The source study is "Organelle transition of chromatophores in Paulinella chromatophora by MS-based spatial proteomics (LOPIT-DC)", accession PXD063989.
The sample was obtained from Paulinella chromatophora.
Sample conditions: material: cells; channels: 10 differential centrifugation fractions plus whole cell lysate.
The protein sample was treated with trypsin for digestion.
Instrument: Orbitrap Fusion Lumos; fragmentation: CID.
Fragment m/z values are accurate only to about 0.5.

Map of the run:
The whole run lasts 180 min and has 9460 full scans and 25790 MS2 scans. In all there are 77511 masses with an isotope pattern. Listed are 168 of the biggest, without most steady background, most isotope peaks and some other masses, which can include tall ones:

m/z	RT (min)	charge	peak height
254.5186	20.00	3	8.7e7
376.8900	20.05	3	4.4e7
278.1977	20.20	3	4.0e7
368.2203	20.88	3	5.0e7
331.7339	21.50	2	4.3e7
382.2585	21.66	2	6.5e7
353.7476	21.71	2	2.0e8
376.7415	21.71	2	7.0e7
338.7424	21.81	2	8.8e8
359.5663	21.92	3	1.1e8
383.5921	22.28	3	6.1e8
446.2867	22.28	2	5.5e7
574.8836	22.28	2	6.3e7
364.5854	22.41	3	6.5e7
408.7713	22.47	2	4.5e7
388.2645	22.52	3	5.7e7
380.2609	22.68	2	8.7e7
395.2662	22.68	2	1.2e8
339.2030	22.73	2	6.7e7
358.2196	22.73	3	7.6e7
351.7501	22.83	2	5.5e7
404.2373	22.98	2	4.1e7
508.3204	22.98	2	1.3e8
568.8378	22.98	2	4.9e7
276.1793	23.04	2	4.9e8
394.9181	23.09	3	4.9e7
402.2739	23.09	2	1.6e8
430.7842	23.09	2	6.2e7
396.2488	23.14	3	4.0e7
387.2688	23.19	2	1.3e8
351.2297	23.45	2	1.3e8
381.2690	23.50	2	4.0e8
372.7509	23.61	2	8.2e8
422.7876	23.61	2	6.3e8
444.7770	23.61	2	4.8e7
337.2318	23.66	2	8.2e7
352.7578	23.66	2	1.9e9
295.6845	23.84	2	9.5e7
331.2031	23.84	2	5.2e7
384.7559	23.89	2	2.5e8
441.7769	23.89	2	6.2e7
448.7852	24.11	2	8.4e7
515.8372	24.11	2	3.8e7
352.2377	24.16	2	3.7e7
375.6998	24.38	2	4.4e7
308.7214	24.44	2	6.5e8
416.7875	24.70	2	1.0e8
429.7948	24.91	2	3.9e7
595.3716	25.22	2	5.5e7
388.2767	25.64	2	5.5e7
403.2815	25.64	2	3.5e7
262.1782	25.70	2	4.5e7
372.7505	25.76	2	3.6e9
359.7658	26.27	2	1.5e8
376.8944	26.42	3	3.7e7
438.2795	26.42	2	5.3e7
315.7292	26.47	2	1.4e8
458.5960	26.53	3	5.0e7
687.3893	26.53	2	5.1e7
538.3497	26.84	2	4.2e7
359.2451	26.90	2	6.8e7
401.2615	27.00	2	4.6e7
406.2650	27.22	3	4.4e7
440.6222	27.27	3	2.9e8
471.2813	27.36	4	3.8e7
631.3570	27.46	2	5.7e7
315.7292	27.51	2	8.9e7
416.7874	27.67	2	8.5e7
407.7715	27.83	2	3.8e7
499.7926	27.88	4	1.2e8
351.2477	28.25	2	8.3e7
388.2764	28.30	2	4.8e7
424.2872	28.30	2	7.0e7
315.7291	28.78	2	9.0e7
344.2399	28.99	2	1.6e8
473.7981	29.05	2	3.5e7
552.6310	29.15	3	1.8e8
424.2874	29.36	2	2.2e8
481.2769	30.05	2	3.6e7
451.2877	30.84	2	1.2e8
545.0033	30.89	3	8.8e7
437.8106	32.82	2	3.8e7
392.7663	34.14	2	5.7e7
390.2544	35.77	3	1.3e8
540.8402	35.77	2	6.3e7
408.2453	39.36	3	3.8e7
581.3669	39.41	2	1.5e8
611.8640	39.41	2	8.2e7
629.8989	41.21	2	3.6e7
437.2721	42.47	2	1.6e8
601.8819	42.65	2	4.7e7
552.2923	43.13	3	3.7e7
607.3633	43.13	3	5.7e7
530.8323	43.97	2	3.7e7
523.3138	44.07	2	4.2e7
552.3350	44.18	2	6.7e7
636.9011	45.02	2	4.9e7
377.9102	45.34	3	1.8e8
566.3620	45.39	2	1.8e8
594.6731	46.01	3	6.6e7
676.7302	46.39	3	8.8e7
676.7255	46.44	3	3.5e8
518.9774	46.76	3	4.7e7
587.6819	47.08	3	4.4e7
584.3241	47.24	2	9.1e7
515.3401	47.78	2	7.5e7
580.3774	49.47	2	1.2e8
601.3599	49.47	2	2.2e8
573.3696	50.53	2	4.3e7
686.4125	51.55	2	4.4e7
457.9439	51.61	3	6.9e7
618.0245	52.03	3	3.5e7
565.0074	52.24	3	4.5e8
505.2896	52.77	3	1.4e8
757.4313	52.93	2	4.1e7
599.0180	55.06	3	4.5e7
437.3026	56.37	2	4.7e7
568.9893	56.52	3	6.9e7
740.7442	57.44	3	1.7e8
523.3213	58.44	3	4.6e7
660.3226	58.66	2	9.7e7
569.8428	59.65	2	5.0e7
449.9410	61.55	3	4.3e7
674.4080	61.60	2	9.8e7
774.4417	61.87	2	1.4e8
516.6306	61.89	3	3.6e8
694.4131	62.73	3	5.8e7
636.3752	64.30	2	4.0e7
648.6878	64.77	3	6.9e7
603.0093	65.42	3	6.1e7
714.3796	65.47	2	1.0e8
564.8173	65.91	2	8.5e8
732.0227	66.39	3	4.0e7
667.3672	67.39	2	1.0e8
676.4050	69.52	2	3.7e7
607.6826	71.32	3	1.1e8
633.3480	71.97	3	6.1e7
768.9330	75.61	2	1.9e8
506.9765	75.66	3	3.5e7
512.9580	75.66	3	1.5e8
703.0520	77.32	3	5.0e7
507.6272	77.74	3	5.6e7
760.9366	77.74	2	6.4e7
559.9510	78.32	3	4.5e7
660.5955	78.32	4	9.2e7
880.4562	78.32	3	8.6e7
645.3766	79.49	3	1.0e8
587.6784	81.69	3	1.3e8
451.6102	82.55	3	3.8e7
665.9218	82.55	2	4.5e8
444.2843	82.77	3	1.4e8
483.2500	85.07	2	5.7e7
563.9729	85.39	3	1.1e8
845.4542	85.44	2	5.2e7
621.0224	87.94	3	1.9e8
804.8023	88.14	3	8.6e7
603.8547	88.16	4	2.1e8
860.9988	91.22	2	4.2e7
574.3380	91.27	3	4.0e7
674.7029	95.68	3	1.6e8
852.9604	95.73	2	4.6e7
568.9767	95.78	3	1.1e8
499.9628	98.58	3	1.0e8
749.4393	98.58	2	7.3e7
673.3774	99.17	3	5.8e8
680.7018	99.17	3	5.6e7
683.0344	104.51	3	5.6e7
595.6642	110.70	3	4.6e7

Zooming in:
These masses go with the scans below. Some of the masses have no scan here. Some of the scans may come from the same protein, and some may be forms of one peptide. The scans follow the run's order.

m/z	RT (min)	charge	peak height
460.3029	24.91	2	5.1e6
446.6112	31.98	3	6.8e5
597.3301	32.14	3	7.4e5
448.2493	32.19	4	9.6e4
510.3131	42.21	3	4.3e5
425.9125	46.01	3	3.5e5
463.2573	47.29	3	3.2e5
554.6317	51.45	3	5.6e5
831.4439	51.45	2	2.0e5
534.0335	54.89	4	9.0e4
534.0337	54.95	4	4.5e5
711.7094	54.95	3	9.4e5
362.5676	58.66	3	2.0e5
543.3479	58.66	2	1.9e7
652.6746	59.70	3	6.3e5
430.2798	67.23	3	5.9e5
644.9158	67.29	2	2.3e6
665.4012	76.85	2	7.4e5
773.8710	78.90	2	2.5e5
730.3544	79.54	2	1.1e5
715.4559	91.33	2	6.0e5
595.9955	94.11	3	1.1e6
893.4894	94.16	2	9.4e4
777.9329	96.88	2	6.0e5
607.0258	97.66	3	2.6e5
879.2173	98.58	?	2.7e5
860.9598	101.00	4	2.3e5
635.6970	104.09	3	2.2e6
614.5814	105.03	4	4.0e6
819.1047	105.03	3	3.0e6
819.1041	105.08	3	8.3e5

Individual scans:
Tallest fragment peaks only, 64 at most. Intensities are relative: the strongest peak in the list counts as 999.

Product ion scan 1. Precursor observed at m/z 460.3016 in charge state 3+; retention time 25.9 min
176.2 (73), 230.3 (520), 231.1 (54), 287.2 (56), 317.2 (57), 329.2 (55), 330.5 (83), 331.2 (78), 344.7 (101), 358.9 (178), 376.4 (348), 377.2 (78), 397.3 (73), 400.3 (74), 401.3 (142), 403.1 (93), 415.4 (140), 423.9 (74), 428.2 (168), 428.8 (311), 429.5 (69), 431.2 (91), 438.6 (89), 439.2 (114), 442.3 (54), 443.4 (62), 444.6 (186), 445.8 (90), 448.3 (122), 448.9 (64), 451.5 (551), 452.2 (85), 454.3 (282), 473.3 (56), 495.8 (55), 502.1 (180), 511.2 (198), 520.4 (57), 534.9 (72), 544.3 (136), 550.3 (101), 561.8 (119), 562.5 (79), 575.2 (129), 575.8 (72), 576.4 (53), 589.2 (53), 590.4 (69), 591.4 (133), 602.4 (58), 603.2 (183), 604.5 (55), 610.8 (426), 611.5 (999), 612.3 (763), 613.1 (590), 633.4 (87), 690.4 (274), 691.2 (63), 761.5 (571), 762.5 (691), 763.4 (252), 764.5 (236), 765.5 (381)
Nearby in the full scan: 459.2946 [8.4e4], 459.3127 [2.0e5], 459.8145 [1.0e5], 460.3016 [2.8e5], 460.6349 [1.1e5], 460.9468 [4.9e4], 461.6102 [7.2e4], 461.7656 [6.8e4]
Peak identities: none made
Peptide call: unidentified

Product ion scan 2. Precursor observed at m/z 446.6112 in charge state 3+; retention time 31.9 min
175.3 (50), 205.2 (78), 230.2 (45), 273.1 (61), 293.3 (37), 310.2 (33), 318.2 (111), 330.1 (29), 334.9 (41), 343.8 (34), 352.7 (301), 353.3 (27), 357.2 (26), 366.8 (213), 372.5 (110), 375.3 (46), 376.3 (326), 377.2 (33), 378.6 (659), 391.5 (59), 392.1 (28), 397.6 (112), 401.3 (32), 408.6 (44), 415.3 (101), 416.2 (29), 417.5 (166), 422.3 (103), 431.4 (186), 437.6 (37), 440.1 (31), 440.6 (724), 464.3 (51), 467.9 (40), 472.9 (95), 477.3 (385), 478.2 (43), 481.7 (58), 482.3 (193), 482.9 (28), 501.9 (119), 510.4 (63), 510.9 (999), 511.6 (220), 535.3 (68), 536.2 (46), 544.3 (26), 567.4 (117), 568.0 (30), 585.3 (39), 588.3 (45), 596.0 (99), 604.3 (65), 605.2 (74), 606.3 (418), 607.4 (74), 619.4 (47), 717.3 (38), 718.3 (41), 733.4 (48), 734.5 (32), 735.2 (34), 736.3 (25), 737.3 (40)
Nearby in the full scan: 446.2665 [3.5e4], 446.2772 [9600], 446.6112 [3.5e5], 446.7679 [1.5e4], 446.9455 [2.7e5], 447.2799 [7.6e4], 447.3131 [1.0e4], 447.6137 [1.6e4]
Peak identities:
- 376.3: y1
- 477.3: y2
- 606.3: y3
- 510.9: y5++
- 567.4: y6++
- 378.6: y6+++
- 596.0: y7++
- 397.6: y7+++
- 205.2: b2
- 318.2: b3
- 375.3: b4
- 366.8: b5++
- 431.4: b6++
- 501.9: y5-H2O++
- 422.3: b6-H2O++
- 472.9: b7-H2O++
- 440.6: prec-H2O+++
- 377.2: y1 isotope
- 478.2: y2 isotope
- 607.4: y3 isotope
Peptide call: FGIGK[+229.1629]ETK[+229.1629]
Probability correct: 99%
Protein: Large ribosomal subunit protein uL4c (rpl4, B1X507, Paulinella chromatophora)

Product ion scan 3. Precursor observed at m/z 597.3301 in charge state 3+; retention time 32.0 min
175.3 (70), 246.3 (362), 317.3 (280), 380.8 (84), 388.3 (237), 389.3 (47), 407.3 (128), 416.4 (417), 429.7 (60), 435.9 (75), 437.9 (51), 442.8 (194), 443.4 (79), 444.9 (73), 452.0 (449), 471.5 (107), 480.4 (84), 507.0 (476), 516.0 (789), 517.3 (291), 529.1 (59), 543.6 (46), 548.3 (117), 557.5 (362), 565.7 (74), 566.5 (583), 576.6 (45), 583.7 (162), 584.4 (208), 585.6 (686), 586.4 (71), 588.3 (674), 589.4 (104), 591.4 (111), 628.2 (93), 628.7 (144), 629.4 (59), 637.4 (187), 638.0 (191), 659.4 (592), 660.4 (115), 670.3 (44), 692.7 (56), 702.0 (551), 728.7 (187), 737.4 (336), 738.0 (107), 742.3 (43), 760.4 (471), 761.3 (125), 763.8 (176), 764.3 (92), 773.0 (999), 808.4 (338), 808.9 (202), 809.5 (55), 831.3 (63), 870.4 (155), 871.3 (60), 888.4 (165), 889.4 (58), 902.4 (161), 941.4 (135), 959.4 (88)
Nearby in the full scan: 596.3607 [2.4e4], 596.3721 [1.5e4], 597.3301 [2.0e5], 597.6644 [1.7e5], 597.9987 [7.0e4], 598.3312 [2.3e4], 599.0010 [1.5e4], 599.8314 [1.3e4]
Peak identities:
- 175.3: y1
- 246.3: y2
- 317.3: y3
- 388.3: y4
- 517.3: y5
- 588.3: y6
- 659.4: y7
- 888.4: y9
- 444.9: y9++
- 959.4: y10
- 480.4: y10++
- 831.3: b6
- 416.4: b6++
- 902.4: b7
- 452.0: b7++
- 566.5: b9++
- 637.4: b11++
- 702.0: b12++
- 737.4: b13++
- 773.0: b14++
- 808.4: b15++
- 435.9: y9-H2O++
- 557.5: b9-H2O++
- 380.8: y8++ or b5++
- 507.0: b8-H2O++ or y11-H2O++
- 516.0: y11++ or b8++
- 760.4: y8 or b5
- 591.4: prec-H2O+++
- 389.3: y4 isotope
- 660.4: y7 isotope
- 889.4: y9 isotope
Peptide call: K[+229.1629]GTPFAAQTAAEAAAR
Probability correct: 90%
Could also be: [+229.1629]-KGTPFAAQTAAEAAAR - 5%
Protein: Small ribosomal subunit protein uS11c (rps11, B1X4Y6, Paulinella chromatophora)

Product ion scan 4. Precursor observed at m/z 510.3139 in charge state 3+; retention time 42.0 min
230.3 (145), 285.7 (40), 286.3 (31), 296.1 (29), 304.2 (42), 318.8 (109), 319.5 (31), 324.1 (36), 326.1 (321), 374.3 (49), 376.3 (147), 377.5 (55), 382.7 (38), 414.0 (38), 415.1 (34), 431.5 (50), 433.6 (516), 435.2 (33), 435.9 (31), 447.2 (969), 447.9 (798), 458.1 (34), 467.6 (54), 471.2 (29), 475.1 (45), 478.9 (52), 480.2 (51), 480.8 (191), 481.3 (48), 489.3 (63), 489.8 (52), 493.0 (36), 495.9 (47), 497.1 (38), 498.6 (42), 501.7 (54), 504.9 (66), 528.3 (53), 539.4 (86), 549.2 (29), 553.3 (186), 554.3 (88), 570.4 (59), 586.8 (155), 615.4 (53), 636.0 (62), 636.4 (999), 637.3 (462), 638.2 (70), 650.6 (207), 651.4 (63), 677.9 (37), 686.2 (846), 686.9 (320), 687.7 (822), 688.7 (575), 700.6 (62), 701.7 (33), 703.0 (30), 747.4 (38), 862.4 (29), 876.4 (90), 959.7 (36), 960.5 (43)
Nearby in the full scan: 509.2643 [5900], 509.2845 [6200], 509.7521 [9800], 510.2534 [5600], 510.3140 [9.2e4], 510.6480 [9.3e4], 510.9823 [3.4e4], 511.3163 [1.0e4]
Peak identities:
- 376.3: y1
- 539.4: y2
- 636.4: y3
- 318.8: y3++
- 862.4: y5
- 959.7: y6
- 480.8: y6++
- 570.4: b3
- 447.2: b6++
- 495.9: b7++
- 553.3: b3-NH3
- 876.4: b6-NH3
- 554.3: b3-NH3 isotope
- 637.3: y3 isotope
Peptide call: [+229.1629]-AIRPPEPYK[+229.1629]
Probability correct: 99%
Protein: Large ribosomal subunit protein uL6c (rpl6, B1X4Z4, Paulinella chromatophora)

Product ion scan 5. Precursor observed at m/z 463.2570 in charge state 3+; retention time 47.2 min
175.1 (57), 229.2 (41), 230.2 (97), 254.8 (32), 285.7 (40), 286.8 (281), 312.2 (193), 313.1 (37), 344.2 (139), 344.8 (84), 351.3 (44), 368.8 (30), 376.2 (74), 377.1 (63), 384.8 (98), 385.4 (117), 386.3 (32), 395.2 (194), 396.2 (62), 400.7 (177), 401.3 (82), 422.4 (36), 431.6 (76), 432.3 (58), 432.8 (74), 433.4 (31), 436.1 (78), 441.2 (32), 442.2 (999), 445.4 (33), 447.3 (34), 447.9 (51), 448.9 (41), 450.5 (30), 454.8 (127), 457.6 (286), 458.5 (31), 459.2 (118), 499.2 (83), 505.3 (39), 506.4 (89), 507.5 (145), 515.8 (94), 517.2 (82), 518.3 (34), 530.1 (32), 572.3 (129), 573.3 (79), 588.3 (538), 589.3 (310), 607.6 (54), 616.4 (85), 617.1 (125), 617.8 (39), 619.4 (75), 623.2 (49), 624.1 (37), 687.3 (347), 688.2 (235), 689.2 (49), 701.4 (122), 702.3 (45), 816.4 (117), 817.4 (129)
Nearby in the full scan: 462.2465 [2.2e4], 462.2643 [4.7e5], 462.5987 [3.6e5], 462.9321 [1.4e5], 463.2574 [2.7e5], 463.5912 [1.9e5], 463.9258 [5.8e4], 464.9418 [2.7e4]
Peak identities:
- 175.1: y1
- 312.2: y2
- 459.2: y3
- 572.3: y4
- 286.8: y4++
- 687.3: y5
- 344.2: y5++
- 400.7: y6++
- 517.2: b3
- 588.3: b4
- 701.4: b5
- 351.3: b5++
- 816.4: b6
- 441.2: y3-H2O
- 442.2: y3-NH3
- 499.2: b3-H2O
- 230.2: y3++ or y5+++
- 457.6: prec-H2O+++
- 518.3: b3 isotope
- 702.3: b5 isotope
Peptide call: [+229.1629]-LSSAIDLM[+15.9949]HR
Probability correct: 99%
Protein: Large ribosomal subunit protein uL4c (rpl4, B1X507, Paulinella chromatophora)

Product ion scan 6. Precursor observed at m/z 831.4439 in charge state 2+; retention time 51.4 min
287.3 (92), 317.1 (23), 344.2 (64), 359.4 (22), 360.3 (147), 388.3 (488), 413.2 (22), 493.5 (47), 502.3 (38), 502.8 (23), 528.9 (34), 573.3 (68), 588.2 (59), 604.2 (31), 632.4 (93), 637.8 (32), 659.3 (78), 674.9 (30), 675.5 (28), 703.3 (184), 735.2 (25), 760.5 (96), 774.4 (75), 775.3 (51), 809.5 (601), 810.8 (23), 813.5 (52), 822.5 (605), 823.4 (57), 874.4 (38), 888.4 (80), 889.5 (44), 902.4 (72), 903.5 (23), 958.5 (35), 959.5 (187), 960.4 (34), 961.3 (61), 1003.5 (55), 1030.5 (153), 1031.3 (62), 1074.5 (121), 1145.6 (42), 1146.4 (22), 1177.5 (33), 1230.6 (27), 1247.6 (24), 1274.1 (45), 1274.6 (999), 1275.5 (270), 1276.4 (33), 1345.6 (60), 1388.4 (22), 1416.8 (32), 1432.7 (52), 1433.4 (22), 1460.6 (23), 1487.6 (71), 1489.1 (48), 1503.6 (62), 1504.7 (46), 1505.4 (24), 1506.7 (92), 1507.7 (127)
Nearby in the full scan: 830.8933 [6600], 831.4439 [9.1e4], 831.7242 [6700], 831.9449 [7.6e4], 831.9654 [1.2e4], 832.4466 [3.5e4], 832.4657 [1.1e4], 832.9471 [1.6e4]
Against scan 3, the neutral mass is about 128.10 Da lighter. Recurring here: that scan's y3, y6, y7, y9 and y10. Shifted by that mass: that scan's b6 to 703.3 (b5 here), b7 to 774.4 (b6 here).
Peak identities:
- 317.1: y3
- 588.2: y6
- 659.3: y7
- 760.5: y8
- 888.4: y9
- 959.5: y10
- 1030.5: y11
- 1177.5: y12
- 1274.6: y13
- 287.3: b1
- 632.4: b4
- 703.3: b5
- 774.4: b6
- 902.4: b7
- 1003.5: b8
- 1074.5: b9
- 1145.6: b10
- 1345.6: b12
- 1416.8: b13
- 1487.6: b14
- 360.3: a2
- 604.2: a4
- 675.5: a5
- 874.4: a7
- 388.3: y4 or b2
- 822.5: prec-H2O++
- 889.5: y9 isotope
- 903.5: b7 isotope
- 960.4: y10 isotope
- 1031.3: y11 isotope
- 1146.4: b10 isotope
- 1275.5: y13 isotope
Peptide call: [+229.1629]-GTPFAAQTAAEAAAR
Probability correct: 99%
Protein: Small ribosomal subunit protein uS11c (rps11, B1X4Y6, Paulinella chromatophora)

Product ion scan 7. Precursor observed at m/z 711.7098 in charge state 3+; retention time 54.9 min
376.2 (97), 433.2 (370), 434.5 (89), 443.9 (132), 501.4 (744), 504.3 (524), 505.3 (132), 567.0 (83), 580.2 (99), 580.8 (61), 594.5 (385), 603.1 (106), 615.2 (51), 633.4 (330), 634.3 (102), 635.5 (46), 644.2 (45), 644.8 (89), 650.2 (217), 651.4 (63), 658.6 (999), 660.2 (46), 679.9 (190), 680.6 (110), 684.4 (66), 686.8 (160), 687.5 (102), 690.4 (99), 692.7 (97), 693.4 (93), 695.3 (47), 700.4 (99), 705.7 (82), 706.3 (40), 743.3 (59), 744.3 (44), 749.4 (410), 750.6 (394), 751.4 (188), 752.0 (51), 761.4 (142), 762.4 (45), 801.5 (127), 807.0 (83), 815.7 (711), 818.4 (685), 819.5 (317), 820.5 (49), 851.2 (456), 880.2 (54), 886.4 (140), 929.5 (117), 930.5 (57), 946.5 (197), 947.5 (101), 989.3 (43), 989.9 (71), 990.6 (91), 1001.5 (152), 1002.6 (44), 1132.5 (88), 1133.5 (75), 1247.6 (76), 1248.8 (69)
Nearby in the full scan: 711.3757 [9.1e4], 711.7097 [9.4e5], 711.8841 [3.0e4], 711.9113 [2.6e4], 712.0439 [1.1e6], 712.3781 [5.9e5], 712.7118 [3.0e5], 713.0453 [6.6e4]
Peak identities:
- 376.2: y1
- 433.2: y2
- 504.3: y3
- 633.4: y4
- 761.4: y5
- 818.4: y6
- 946.5: y7
- 1132.5: y8
- 567.0: y8++
- 1247.6: y9
- 692.7: y10++
- 650.2: b4
- 749.4: b5
- 886.4: b6
- 443.9: b6++
- 1001.5: b7
- 501.4: b7++
- 594.5: b8++
- 658.6: b9++
- 686.8: b10++
- 750.6: b11++
- 815.7: b12++
- 851.2: b13++
- 743.3: y5-H2O
- 929.5: y7-NH3
- 705.7: prec-H2O+++
- 505.3: y3 isotope
- 634.3: y4 isotope
- 651.4: b4 isotope
- 762.4: y5 isotope
- 819.5: y6 isotope
- 930.5: y7-NH3 isotope
- 947.5: y7 isotope
- 1002.6: b7 isotope
- 1133.5: y8 isotope
- 1248.8: y9 isotope
Peptide call: [+229.1629]-GSYLVHDWQGQEAGK[+229.1629]
Probability correct: 99%
Protein: Large ribosomal subunit protein uL4c (rpl4, B1X507, Paulinella chromatophora)

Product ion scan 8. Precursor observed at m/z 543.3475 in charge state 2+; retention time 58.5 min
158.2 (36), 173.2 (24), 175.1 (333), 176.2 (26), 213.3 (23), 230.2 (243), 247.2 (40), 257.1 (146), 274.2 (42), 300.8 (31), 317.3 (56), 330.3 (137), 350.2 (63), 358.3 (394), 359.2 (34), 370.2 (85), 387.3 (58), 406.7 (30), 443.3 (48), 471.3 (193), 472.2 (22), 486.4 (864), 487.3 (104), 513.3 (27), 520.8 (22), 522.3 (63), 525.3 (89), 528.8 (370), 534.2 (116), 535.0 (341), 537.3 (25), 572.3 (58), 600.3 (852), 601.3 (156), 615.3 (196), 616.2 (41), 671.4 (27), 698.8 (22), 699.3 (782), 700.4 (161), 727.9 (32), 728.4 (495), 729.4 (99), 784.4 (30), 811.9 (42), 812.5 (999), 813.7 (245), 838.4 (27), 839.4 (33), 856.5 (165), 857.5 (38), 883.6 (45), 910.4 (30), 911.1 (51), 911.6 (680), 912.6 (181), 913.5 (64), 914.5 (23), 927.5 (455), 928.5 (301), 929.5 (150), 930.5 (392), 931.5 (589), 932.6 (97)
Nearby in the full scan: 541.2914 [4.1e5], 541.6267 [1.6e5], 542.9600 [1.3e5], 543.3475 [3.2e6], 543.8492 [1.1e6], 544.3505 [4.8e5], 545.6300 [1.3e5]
Peak identities:
- 175.1: y1
- 274.2: y2
- 387.3: y3
- 486.4: y4
- 615.3: y5
- 728.4: y6
- 358.3: b1
- 471.3: b2
- 600.3: b3
- 699.3: b4
- 812.5: b5
- 911.6: b6
- 257.1: y2-NH3
- 370.2: y3-NH3
- 330.3: a1
- 443.3: a2
- 572.3: a3
- 671.4: a4
- 784.4: a5
- 534.2: prec-H2O++
- 359.2: b1 isotope
- 472.2: b2 isotope
- 487.3: y4 isotope
- 601.3: b3 isotope
- 616.2: y5 isotope
- 700.4: b4 isotope
- 729.4: y6 isotope
- 813.7: b5 isotope
- 912.6: b6 isotope
Peptide call: [+229.1629]-QIEVLVR
Probability correct: 99%
Protein: Small ribosomal subunit protein uS11c (rps11, B1X4Y6, Paulinella chromatophora)

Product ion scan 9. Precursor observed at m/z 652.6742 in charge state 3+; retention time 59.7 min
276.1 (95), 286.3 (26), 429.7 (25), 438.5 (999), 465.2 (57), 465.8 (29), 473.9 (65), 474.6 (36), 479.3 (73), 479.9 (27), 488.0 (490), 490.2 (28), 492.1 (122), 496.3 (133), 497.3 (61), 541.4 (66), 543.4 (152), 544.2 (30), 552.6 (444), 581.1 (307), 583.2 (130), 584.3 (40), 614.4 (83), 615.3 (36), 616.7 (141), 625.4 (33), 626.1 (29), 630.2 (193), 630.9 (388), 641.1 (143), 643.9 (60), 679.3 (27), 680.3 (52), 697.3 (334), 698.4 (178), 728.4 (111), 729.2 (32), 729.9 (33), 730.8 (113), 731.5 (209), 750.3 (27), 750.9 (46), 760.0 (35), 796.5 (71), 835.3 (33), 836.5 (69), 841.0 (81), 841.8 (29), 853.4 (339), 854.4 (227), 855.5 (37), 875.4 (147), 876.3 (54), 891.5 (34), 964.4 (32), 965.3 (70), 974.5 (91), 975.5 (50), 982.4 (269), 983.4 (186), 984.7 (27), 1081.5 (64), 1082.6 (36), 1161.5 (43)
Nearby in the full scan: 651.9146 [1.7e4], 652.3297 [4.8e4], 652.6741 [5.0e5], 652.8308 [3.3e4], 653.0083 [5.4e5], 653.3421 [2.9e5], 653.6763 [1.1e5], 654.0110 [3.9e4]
Peak identities:
- 276.1: y2
- 496.3: y4
- 583.2: y5
- 697.3: y6
- 796.5: y7
- 853.4: y8
- 982.4: y9
- 492.1: y9++
- 1081.5: y10
- 541.4: y10++
- 543.4: b3
- 614.4: b4
- 728.4: b5
- 875.4: b6
- 974.5: b7
- 488.0: b7++
- 552.6: b8++
- 581.1: b9++
- 630.2: b10++
- 730.8: b12++
- 841.0: b14++
- 891.5: b15++
- 679.3: y6-H2O
- 680.3: y6-NH3
- 835.3: y8-H2O
- 964.4: y9-H2O
- 544.2: b3 isotope
- 584.3: y5 isotope
- 615.3: b4 isotope
- 698.4: y6 isotope
- 729.2: b5 isotope
- 854.4: y8 isotope
- 876.3: b6 isotope
- 975.5: b7 isotope
- 983.4: y9 isotope
- 1082.6: y10 isotope
Peptide call: [+229.1629]-TLVANM[+15.9949]VEGVNSGYTR
Probability correct: 99%
Protein: Large ribosomal subunit protein uL6c (rpl6, B1X4Z4, Paulinella chromatophora)

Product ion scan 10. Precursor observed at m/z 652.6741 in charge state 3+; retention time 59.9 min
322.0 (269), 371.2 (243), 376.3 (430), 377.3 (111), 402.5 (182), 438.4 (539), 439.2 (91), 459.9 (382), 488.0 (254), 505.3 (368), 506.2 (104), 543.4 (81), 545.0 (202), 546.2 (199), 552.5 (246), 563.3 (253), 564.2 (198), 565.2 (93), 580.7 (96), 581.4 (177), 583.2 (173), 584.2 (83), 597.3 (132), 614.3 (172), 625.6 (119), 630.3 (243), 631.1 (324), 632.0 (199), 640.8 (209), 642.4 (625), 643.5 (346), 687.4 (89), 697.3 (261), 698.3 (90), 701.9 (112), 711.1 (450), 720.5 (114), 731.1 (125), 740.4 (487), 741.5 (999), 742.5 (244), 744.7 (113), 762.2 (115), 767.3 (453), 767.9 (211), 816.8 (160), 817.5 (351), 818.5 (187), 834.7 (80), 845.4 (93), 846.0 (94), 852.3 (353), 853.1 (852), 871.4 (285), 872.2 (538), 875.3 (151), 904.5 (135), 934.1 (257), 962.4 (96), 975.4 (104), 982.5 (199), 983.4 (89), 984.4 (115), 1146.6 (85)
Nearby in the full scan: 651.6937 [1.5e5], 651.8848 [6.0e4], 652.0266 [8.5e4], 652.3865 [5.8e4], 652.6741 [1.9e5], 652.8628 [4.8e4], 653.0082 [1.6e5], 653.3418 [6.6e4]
Same precursor as scan 9 and at about the same time. The peaks in common include that scan's b4, b6, b8++, b10++, b12++, y5, y6 and y9.
Peak identities:
- 583.2: y5
- 697.3: y6
- 982.5: y9
- 543.4: b3
- 614.3: b4
- 875.3: b6
- 552.5: b8++
- 630.3: b10++
- 687.4: b11++
- 731.1: b12++
- 584.2: y5 isotope
- 698.3: y6 isotope
- 983.4: y9 isotope
Peptide call: [+229.1629]-TLVANM[+15.9949]VEGVNSGYTR
Probability correct: 90%
Protein: Large ribosomal subunit protein uL6c (rpl6, B1X4Z4, Paulinella chromatophora)

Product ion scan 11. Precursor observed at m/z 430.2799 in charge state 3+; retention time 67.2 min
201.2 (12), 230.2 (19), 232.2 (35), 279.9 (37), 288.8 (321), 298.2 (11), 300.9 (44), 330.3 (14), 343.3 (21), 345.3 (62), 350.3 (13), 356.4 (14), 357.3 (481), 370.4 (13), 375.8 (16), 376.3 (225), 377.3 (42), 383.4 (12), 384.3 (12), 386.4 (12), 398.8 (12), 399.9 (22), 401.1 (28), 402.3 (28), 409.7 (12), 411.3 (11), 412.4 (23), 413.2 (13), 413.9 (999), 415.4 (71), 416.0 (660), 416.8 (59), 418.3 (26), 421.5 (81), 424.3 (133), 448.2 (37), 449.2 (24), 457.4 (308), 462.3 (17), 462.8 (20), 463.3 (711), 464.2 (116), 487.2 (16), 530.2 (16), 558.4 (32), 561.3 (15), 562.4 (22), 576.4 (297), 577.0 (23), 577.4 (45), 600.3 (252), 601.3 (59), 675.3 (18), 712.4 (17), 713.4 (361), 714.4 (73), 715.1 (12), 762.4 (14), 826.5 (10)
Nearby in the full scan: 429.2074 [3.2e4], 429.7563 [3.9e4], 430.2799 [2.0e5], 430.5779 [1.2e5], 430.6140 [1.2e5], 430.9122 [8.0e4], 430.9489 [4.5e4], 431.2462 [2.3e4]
Peak identities:
- 376.3: y1
- 463.3: y2
- 232.2: y2++
- 576.4: y3
- 288.8: y3++
- 345.3: y4++
- 600.3: b3
- 713.4: b4
- 357.3: b4++
- 413.9: b5++
- 457.4: b6++
- 558.4: y3-H2O
- 448.2: b6-H2O++
- 424.3: prec-H2O+++
- 377.3: y1 isotope
- 464.2: y2 isotope
- 601.3: b3 isotope
- 714.4: b4 isotope
Peptide call: [+229.1629]-EIQILSK[+229.1629]
Probability correct: 98%
Protein: L-asparaginase (MYN1_Chr_724, A0A1S6YJ44, Paulinella micropora)

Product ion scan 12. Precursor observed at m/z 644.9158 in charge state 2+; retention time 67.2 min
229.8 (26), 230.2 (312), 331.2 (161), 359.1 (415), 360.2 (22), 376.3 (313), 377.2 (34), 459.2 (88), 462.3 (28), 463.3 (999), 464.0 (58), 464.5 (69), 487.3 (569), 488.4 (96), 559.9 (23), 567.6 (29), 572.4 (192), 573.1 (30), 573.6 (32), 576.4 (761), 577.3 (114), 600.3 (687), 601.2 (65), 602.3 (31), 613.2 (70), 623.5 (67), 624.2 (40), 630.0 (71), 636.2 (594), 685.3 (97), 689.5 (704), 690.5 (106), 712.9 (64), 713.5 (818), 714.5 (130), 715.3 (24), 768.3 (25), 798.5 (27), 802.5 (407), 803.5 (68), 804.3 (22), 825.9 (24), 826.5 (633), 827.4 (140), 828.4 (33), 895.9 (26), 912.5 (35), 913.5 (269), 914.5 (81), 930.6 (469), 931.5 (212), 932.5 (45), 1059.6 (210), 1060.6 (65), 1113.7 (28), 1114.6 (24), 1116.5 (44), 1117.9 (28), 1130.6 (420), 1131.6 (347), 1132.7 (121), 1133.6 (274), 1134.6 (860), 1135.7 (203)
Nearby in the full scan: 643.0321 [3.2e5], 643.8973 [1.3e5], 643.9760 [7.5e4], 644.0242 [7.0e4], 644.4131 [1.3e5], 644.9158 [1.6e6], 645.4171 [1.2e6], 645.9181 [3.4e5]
Same neutral mass as scan 11, at another charge and at about the same time. Recurring here: that scan's b3, b4, y1, y2 and y3.
Peak identities:
- 376.3: y1
- 463.3: y2
- 576.4: y3
- 689.5: y4
- 930.6: y6
- 359.1: b1
- 600.3: b3
- 713.5: b4
- 826.5: b5
- 913.5: b6
- 912.5: y6-H2O
- 331.2: a1
- 572.4: a3
- 798.5: a5
- 636.2: prec-H2O++
- 360.2: b1 isotope
- 377.2: y1 isotope
- 577.3: y3 isotope
- 601.2: b3 isotope
- 690.5: y4 isotope
- 714.5: b4 isotope
- 827.4: b5 isotope
- 914.5: b6 isotope
- 931.5: y6 isotope
Peptide call: [+229.1629]-EIQILSK[+229.1629]
Probability correct: 55%
Could also be: [+229.1629]-EQIILSK[+229.1629] - 35%
Protein: L-asparaginase (MYN1_Chr_724, A0A1S6YJ44, Paulinella micropora), if the peptide is right

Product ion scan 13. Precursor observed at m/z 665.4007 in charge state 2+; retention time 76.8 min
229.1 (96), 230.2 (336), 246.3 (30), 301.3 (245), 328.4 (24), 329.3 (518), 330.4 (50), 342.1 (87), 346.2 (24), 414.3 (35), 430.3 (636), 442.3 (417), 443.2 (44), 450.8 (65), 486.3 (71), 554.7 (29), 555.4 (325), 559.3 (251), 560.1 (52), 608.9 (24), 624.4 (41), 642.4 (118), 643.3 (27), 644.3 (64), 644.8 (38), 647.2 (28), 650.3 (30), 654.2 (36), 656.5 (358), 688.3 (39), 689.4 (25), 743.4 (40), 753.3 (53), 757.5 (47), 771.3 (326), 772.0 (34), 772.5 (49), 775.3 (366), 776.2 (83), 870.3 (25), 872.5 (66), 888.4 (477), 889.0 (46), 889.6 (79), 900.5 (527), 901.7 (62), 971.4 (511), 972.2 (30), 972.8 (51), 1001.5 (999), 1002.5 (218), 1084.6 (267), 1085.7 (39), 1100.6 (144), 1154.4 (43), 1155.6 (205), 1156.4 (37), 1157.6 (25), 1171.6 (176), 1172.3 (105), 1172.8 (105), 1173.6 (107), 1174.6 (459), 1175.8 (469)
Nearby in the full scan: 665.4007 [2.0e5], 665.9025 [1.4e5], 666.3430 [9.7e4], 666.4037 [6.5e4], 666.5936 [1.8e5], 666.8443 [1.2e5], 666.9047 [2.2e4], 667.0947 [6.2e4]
Peak identities:
- 430.3: y4
- 559.3: y5
- 688.3: y6
- 775.3: y7
- 888.4: y8
- 1001.5: y9
- 329.3: b1
- 442.3: b2
- 555.4: b3
- 642.4: b4
- 771.3: b5
- 900.5: b6
- 971.4: b7
- 1084.6: b8
- 1155.6: b9
- 229.1: y2-NH3
- 342.1: y3-NH3
- 870.3: y8-H2O
- 624.4: b4-H2O
- 753.3: b5-H2O
- 301.3: a1
- 414.3: a2
- 872.5: a6
- 656.5: prec-H2O++
- 443.2: b2 isotope
- 560.1: y5 isotope
- 643.3: b4 isotope
- 776.2: y7 isotope
- 1002.5: y9 isotope
- 1085.7: b8 isotope
- 1156.4: b9 isotope
Peptide call: [+229.1629]-VLLSEEALAR
Probability correct: 99%
Protein: Large ribosomal subunit protein uL4c (rpl4, B1X507, Paulinella chromatophora)

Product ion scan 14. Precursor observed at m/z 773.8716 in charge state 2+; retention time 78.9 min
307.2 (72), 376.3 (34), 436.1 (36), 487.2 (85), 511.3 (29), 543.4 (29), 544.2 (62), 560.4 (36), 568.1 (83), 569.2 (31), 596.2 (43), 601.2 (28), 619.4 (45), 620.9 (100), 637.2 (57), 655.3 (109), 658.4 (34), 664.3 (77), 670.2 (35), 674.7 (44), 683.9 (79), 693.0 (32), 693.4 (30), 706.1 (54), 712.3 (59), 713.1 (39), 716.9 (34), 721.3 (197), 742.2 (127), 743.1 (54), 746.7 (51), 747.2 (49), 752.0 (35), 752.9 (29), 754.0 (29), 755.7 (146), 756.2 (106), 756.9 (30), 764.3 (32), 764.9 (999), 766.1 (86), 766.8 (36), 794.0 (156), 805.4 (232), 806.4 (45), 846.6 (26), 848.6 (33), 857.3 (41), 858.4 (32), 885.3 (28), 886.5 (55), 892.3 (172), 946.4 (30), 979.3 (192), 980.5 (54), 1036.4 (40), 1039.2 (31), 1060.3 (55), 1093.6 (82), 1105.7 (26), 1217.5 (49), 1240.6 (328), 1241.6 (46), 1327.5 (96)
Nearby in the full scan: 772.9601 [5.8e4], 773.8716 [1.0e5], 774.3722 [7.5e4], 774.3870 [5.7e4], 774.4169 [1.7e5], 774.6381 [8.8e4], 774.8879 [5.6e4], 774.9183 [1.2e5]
Peak identities:
- 568.1: y7
- 655.3: y8
- 742.2: y9
- 946.4: y11
- 1060.3: y13
- 487.2: b3
- 544.2: b4
- 601.2: b5
- 658.4: b6
- 805.4: b7
- 892.3: b8
- 979.3: b9
- 1036.4: b10
- 1093.6: b11
- 1240.6: b12
- 1327.5: b13
- 436.1: y5-H2O
- 637.2: y8-H2O
- 764.9: prec-H2O++
- 569.2: y7 isotope
- 743.1: y9 isotope
- 806.4: b7 isotope
- 980.5: b9 isotope
- 1241.6: b12 isotope
Peptide call: [+229.1629]-GSLGGGFSSGGFSGGS
Probability correct: 99%
Protein: Keratin, type I cytoskeletal 10 (KRT10, P13645, Homo sapiens) (or a close relative), a common contaminant

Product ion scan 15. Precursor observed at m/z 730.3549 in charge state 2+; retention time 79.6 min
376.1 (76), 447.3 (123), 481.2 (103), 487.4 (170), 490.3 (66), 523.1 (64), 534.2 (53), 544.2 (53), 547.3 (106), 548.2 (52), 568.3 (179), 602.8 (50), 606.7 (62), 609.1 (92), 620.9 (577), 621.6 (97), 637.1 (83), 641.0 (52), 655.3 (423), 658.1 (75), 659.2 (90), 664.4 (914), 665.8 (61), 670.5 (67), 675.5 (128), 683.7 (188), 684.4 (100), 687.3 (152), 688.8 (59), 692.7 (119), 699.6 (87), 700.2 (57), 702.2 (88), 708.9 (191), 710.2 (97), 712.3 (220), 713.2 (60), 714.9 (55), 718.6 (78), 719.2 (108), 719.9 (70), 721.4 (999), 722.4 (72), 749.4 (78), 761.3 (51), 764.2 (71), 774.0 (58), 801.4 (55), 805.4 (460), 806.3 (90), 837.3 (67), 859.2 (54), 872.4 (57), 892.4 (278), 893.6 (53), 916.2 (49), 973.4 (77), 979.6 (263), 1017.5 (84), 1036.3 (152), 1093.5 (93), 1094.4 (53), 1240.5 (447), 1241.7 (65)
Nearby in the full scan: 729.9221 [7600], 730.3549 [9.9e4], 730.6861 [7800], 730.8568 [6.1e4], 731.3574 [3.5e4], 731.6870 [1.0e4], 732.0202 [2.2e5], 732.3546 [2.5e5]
Compared with scan 14, this peptide measures about 87.03 Da lighter. The peaks in common include scan 14's b3, b4, b7, b8, b9, b10, b11 and b12. Shifted by that mass: scan 14's y7 to 481.2 (y6 here), y8 to 568.3 (y7 here), y9 to 655.3 (y8 here), y11 to 859.2 (y10 here), y13 to 973.4 (y12 here).
Peak identities:
- 481.2: y6
- 568.3: y7
- 655.3: y8
- 859.2: y10
- 916.2: y11
- 973.4: y12
- 487.4: b3
- 544.2: b4
- 805.4: b7
- 892.4: b8
- 979.6: b9
- 1036.3: b10
- 1093.5: b11
- 1240.5: b12
- 637.1: y8-H2O
- 721.4: prec-H2O++
- 806.3: b7 isotope
- 1094.4: b11 isotope
- 1241.7: b12 isotope
Peptide call: [+229.1629]-GSLGGGFSSGGFSGG
Probability correct: 99%
Protein: Keratin, type I cytoskeletal 10 (KRT10, P13645, Homo sapiens) (or a close relative), a common contaminant

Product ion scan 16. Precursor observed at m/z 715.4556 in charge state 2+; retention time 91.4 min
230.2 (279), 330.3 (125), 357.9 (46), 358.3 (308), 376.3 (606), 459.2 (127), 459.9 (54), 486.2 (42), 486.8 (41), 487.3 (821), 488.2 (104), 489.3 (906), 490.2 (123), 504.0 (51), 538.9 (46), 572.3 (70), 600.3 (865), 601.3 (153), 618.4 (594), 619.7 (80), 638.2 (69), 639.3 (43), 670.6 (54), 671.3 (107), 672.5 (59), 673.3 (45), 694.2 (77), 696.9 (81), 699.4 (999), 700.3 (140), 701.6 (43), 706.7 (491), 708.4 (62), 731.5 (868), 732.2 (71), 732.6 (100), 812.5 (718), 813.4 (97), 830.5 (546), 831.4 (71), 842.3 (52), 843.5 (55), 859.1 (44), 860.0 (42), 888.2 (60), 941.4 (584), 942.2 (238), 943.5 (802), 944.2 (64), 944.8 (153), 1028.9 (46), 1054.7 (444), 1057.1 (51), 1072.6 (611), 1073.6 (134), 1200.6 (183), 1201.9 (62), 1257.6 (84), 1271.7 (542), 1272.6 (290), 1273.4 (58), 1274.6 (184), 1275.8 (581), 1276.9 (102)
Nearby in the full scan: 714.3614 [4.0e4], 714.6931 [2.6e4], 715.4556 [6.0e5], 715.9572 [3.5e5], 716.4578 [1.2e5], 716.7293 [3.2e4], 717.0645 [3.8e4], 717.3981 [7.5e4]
Peak identities:
- 376.3: y1
- 489.3: y2
- 618.4: y3
- 731.5: y4
- 830.5: y5
- 943.5: y6
- 1072.6: y7
- 487.3: b2
- 600.3: b3
- 699.4: b4
- 812.5: b5
- 941.4: b6
- 1054.7: b7
- 330.3: a1
- 459.2: a2
- 572.3: a3
- 358.3: b1 or y1-H2O
- 706.7: prec-H2O++
- 488.2: b2 isotope
- 490.2: y2 isotope
- 601.3: b3 isotope
- 700.3: b4 isotope
- 813.4: b5 isotope
- 831.4: y5 isotope
- 942.2: b6 isotope
- 1073.6: y7 isotope
Peptide call: [+229.1629]-QELVLELK[+229.1629]
Probability correct: 99%
Protein: 30S ribosomal protein S8 (rps8, B1X4Z5, Paulinella chromatophora)

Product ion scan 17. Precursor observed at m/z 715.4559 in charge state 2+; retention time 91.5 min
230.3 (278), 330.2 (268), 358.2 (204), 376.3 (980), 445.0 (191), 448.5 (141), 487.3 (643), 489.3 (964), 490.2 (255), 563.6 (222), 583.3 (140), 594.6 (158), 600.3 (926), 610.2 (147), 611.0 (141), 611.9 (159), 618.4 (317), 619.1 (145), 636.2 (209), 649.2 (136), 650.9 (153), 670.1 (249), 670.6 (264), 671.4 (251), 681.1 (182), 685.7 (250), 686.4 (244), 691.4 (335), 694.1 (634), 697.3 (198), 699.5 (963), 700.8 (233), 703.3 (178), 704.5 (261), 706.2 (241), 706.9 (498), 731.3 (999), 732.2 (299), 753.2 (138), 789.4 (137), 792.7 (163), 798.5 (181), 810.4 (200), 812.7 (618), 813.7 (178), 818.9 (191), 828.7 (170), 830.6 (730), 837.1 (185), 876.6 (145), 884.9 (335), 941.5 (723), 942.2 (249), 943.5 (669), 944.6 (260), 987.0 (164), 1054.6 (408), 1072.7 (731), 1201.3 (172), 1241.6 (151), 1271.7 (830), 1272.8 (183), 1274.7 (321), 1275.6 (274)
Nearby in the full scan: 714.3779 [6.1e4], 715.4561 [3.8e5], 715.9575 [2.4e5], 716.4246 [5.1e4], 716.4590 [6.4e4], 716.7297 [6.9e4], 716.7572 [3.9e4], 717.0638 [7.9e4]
The same precursor as scan 16 and at about the same time. The peaks in common include scan 16's b7, y1, y2, y3, y4, y5, y6 and y7.
Peak identities:
- 376.3: y1
- 489.3: y2
- 618.4: y3
- 731.3: y4
- 830.6: y5
- 943.5: y6
- 1072.7: y7
- 358.2: b1
- 487.3: b2
- 600.3: b3
- 699.5: b4
- 941.5: b6
- 1054.6: b7
- 583.3: b3-NH3
- 330.2: a1
- 706.9: prec-H2O++
- 490.2: y2 isotope
- 732.2: y4 isotope
- 944.6: y6 isotope
Peptide call: [+229.1629]-QELVLELK[+229.1629]
Probability correct: 99%
Protein: 30S ribosomal protein S8 (rps8, B1X4Z5, Paulinella chromatophora)

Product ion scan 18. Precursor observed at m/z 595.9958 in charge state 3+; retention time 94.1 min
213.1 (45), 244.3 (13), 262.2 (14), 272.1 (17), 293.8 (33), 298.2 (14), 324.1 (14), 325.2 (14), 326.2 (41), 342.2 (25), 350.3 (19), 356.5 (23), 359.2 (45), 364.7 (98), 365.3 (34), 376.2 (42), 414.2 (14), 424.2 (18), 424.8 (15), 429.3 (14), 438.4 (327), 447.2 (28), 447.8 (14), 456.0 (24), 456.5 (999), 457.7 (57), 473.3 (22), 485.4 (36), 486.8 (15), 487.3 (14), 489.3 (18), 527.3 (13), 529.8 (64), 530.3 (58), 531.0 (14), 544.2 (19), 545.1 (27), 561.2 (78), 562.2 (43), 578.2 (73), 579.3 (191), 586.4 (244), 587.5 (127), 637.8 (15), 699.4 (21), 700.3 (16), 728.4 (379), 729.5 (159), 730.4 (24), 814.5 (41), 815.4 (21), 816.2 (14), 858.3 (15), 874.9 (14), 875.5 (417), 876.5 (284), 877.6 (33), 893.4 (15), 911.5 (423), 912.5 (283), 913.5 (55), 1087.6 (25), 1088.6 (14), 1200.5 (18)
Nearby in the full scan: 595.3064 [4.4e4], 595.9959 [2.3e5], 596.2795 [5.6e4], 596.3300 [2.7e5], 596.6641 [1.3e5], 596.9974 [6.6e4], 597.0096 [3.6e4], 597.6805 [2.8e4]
Peak identities:
- 586.4: y5
- 293.8: y5++
- 699.4: y6
- 814.5: y7
- 911.5: y8
- 456.5: y8++
- 529.8: y9++
- 485.4: b3
- 728.4: b5
- 364.7: b5++
- 875.5: b6
- 438.4: b6++
- 1087.6: b8
- 729.5: b5 isotope
- 815.4: y7 isotope
- 876.5: b6 isotope
- 912.5: y8 isotope
- 1088.6: b8 isotope
Peptide call: [+229.1629]-ALANEFPDLPVQSR
Probability correct: 99%
Protein: Glutamyl-tRNA reductase (hemA, B1X449, Paulinella chromatophora)

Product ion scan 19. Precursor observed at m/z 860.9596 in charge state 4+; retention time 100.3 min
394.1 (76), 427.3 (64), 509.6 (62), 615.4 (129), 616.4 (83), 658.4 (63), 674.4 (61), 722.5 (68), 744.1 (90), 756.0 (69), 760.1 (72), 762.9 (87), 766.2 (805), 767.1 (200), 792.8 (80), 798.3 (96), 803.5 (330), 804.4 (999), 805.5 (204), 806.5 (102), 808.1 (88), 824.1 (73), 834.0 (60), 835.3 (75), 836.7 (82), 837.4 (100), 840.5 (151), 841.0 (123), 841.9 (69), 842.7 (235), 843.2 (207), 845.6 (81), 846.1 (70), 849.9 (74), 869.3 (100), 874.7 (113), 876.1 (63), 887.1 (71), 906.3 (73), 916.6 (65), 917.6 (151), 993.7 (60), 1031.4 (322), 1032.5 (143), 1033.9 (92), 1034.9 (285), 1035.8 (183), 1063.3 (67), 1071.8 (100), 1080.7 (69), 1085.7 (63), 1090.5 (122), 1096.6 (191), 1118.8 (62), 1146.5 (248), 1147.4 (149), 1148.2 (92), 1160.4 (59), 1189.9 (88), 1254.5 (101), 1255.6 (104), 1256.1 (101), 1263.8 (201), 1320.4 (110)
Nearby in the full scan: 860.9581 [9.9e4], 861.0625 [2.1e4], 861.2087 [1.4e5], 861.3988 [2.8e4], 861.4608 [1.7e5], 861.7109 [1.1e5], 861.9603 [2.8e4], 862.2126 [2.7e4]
Peak identities:
- 394.1: y6++
- 906.3: y13++
- 1034.9: y15++
- 766.2: y17+++
- 804.4: y18+++
- 842.7: y19+++
- 803.5: b5
- 1031.4: b7
- 1146.5: b8
- 427.3: y3-NH3
- 840.5: y12-H2O++
- 1032.5: b7 isotope
- 1147.4: b8 isotope
Peptide call: [+229.1629]-ELTTEIDN[+0.9840]NIEQISSYK[+229.1629]SEITELRR
Probability correct: 30%
Protein: Keratin, type I cytoskeletal 10 (KRT10, P13645, Homo sapiens) (or a close relative), a common contaminant, if the peptide is right

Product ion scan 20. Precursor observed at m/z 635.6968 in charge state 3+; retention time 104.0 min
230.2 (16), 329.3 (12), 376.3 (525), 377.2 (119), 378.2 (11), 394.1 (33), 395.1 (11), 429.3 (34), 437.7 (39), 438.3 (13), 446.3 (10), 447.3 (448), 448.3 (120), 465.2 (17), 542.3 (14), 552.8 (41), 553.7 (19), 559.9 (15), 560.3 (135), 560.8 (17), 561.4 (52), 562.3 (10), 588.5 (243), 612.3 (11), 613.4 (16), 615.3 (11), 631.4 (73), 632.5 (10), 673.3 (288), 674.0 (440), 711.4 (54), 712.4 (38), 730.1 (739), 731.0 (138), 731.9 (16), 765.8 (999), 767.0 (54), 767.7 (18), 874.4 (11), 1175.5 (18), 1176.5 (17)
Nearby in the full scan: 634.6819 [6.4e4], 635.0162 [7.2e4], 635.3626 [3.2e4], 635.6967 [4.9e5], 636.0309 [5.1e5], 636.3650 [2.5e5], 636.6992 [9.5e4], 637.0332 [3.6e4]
Peak identities: none made
Peptide call: no peptide assigned

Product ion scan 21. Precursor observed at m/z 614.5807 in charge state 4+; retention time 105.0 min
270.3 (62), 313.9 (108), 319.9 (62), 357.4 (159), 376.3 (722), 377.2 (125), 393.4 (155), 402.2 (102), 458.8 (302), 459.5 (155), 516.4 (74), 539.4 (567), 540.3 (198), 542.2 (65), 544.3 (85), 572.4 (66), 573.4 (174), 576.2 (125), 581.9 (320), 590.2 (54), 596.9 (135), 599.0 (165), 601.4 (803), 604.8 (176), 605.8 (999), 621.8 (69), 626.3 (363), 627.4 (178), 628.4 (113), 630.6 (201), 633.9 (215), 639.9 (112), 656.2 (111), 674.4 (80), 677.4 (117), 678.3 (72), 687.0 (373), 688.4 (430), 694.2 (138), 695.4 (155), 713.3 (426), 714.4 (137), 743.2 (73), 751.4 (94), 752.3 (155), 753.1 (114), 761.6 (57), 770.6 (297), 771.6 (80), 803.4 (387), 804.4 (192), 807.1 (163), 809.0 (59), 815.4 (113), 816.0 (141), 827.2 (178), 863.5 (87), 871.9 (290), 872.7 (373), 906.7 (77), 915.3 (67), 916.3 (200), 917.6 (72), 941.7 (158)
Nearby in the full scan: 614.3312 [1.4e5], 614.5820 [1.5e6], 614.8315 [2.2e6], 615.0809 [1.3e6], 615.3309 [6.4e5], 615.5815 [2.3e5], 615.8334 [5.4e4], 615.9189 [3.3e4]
Peak identities:
- 376.3: y1
- 539.4: y2
- 270.3: y2++
- 626.3: y3
- 313.9: y3++
- 713.3: y4
- 357.4: y4++
- 542.2: y7++
- 599.0: y8++
- 770.6: y11++
- 827.2: y12++
- 674.4: b4
- 803.4: b5
- 630.6: b9++
- 687.0: b10++
- 751.4: b11++
- 815.4: b12++
- 871.9: b13++
- 915.3: b14++
- 695.4: y4-H2O
- 573.4: b8++ or b3
- 656.2: y9++ or b4-H2O
- 377.2: y1 isotope
- 540.3: y2 isotope
- 627.4: y3 isotope
- 714.4: y4 isotope
- 804.4: b5 isotope
Peptide call: [+229.1629]-ELTTEIDNNIEQISSYK[+229.1629]
Probability correct: 99%
Protein: Keratin, type I cytoskeletal 10 (KRT10, P13645, Homo sapiens) (or a close relative), a common contaminant

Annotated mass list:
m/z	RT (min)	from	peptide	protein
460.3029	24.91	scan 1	no label	-
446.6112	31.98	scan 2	FGIGK[+229.1629]ETK[+229.1629]	rpl4
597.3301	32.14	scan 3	K[+229.1629]GTPFAAQTAAEAAAR (site uncertain)	rps11
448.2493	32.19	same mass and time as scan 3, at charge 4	K[+229.1629]GTPFAAQTAAEAAAR (site uncertain)	rps11
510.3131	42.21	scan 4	[+229.1629]-AIRPPEPYK[+229.1629]	rpl6
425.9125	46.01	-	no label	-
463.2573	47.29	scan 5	[+229.1629]-LSSAIDLM[+15.9949]HR	rpl4
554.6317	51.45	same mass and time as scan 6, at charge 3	[+229.1629]-GTPFAAQTAAEAAAR	rps11
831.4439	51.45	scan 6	[+229.1629]-GTPFAAQTAAEAAAR	rps11
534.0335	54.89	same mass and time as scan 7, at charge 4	[+229.1629]-GSYLVHDWQGQEAGK[+229.1629]	rpl4
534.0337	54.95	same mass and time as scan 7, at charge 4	[+229.1629]-GSYLVHDWQGQEAGK[+229.1629]	rpl4
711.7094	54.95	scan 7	[+229.1629]-GSYLVHDWQGQEAGK[+229.1629]	rpl4
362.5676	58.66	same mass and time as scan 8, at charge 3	[+229.1629]-QIEVLVR	rps11
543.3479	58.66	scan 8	[+229.1629]-QIEVLVR	rps11
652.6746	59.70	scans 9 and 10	[+229.1629]-TLVANM[+15.9949]VEGVNSGYTR	rpl6
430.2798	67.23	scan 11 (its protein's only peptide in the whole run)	[+229.1629]-EIQILSK[+229.1629]	L-asparaginase (A0A1S6YJ44) (rests on one peptide)
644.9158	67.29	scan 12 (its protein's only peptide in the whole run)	[+229.1629]-EIQILSK[+229.1629] (uncertain)	L-asparaginase (A0A1S6YJ44), if the peptide is right (rests on one peptide)
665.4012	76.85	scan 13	[+229.1629]-VLLSEEALAR	rpl4
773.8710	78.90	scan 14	[+229.1629]-GSLGGGFSSGGFSGGS	KRT10 of Homo sapiens (or a close relative), a contaminant
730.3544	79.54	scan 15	[+229.1629]-GSLGGGFSSGGFSGG	KRT10 of Homo sapiens (or a close relative), a contaminant
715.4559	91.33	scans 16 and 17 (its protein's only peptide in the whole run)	[+229.1629]-QELVLELK[+229.1629]	rps8 (rests on one peptide)
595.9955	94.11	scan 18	[+229.1629]-ALANEFPDLPVQSR	hemA
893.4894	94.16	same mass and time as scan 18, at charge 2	[+229.1629]-ALANEFPDLPVQSR	hemA
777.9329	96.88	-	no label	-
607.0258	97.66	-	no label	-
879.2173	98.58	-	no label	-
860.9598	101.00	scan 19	[+229.1629]-ELTTEIDN[+0.9840]NIEQISSYK[+229.1629]SEITELRR (only a guess)	KRT10 of Homo sapiens (or a close relative), a contaminant, if the peptide is right
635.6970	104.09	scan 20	no label	-
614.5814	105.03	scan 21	[+229.1629]-ELTTEIDNNIEQISSYK[+229.1629]	KRT10 of Homo sapiens (or a close relative), a contaminant
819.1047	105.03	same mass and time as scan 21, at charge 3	[+229.1629]-ELTTEIDNNIEQISSYK[+229.1629]	KRT10 of Homo sapiens (or a close relative), a contaminant
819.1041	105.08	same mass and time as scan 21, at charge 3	[+229.1629]-ELTTEIDNNIEQISSYK[+229.1629]	KRT10 of Homo sapiens (or a close relative), a contaminant

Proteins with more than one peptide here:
- Scans 2, 5, 7 and 13: 4 peptides of Large ribosomal subunit protein uL4c (rpl4, B1X507, Paulinella chromatophora). These scans cover residues 2-16, 26-35, 146-153 and 194-203 of its 211 residues.
- Scans 3, 6 and 8: 3 peptides of Small ribosomal subunit protein uS11c (rps11, B1X4Y6, Paulinella chromatophora). These scans cover residues 58-73 and 82-88 of its 130 residues.
- Scans 4, 9 and 10: 2 peptides of Large ribosomal subunit protein uL6c (rpl6, B1X4Z4, Paulinella chromatophora). These scans cover residues 70-85 and 150-158 of its 179 residues.
- Scans 14, 15 and 21: 3 peptides of Keratin, type I cytoskeletal 10 (KRT10, P13645, Homo sapiens), a common contaminant. These scans cover residues 41-56 and 346-362 of its 584 residues. Scan 19 may belong here too.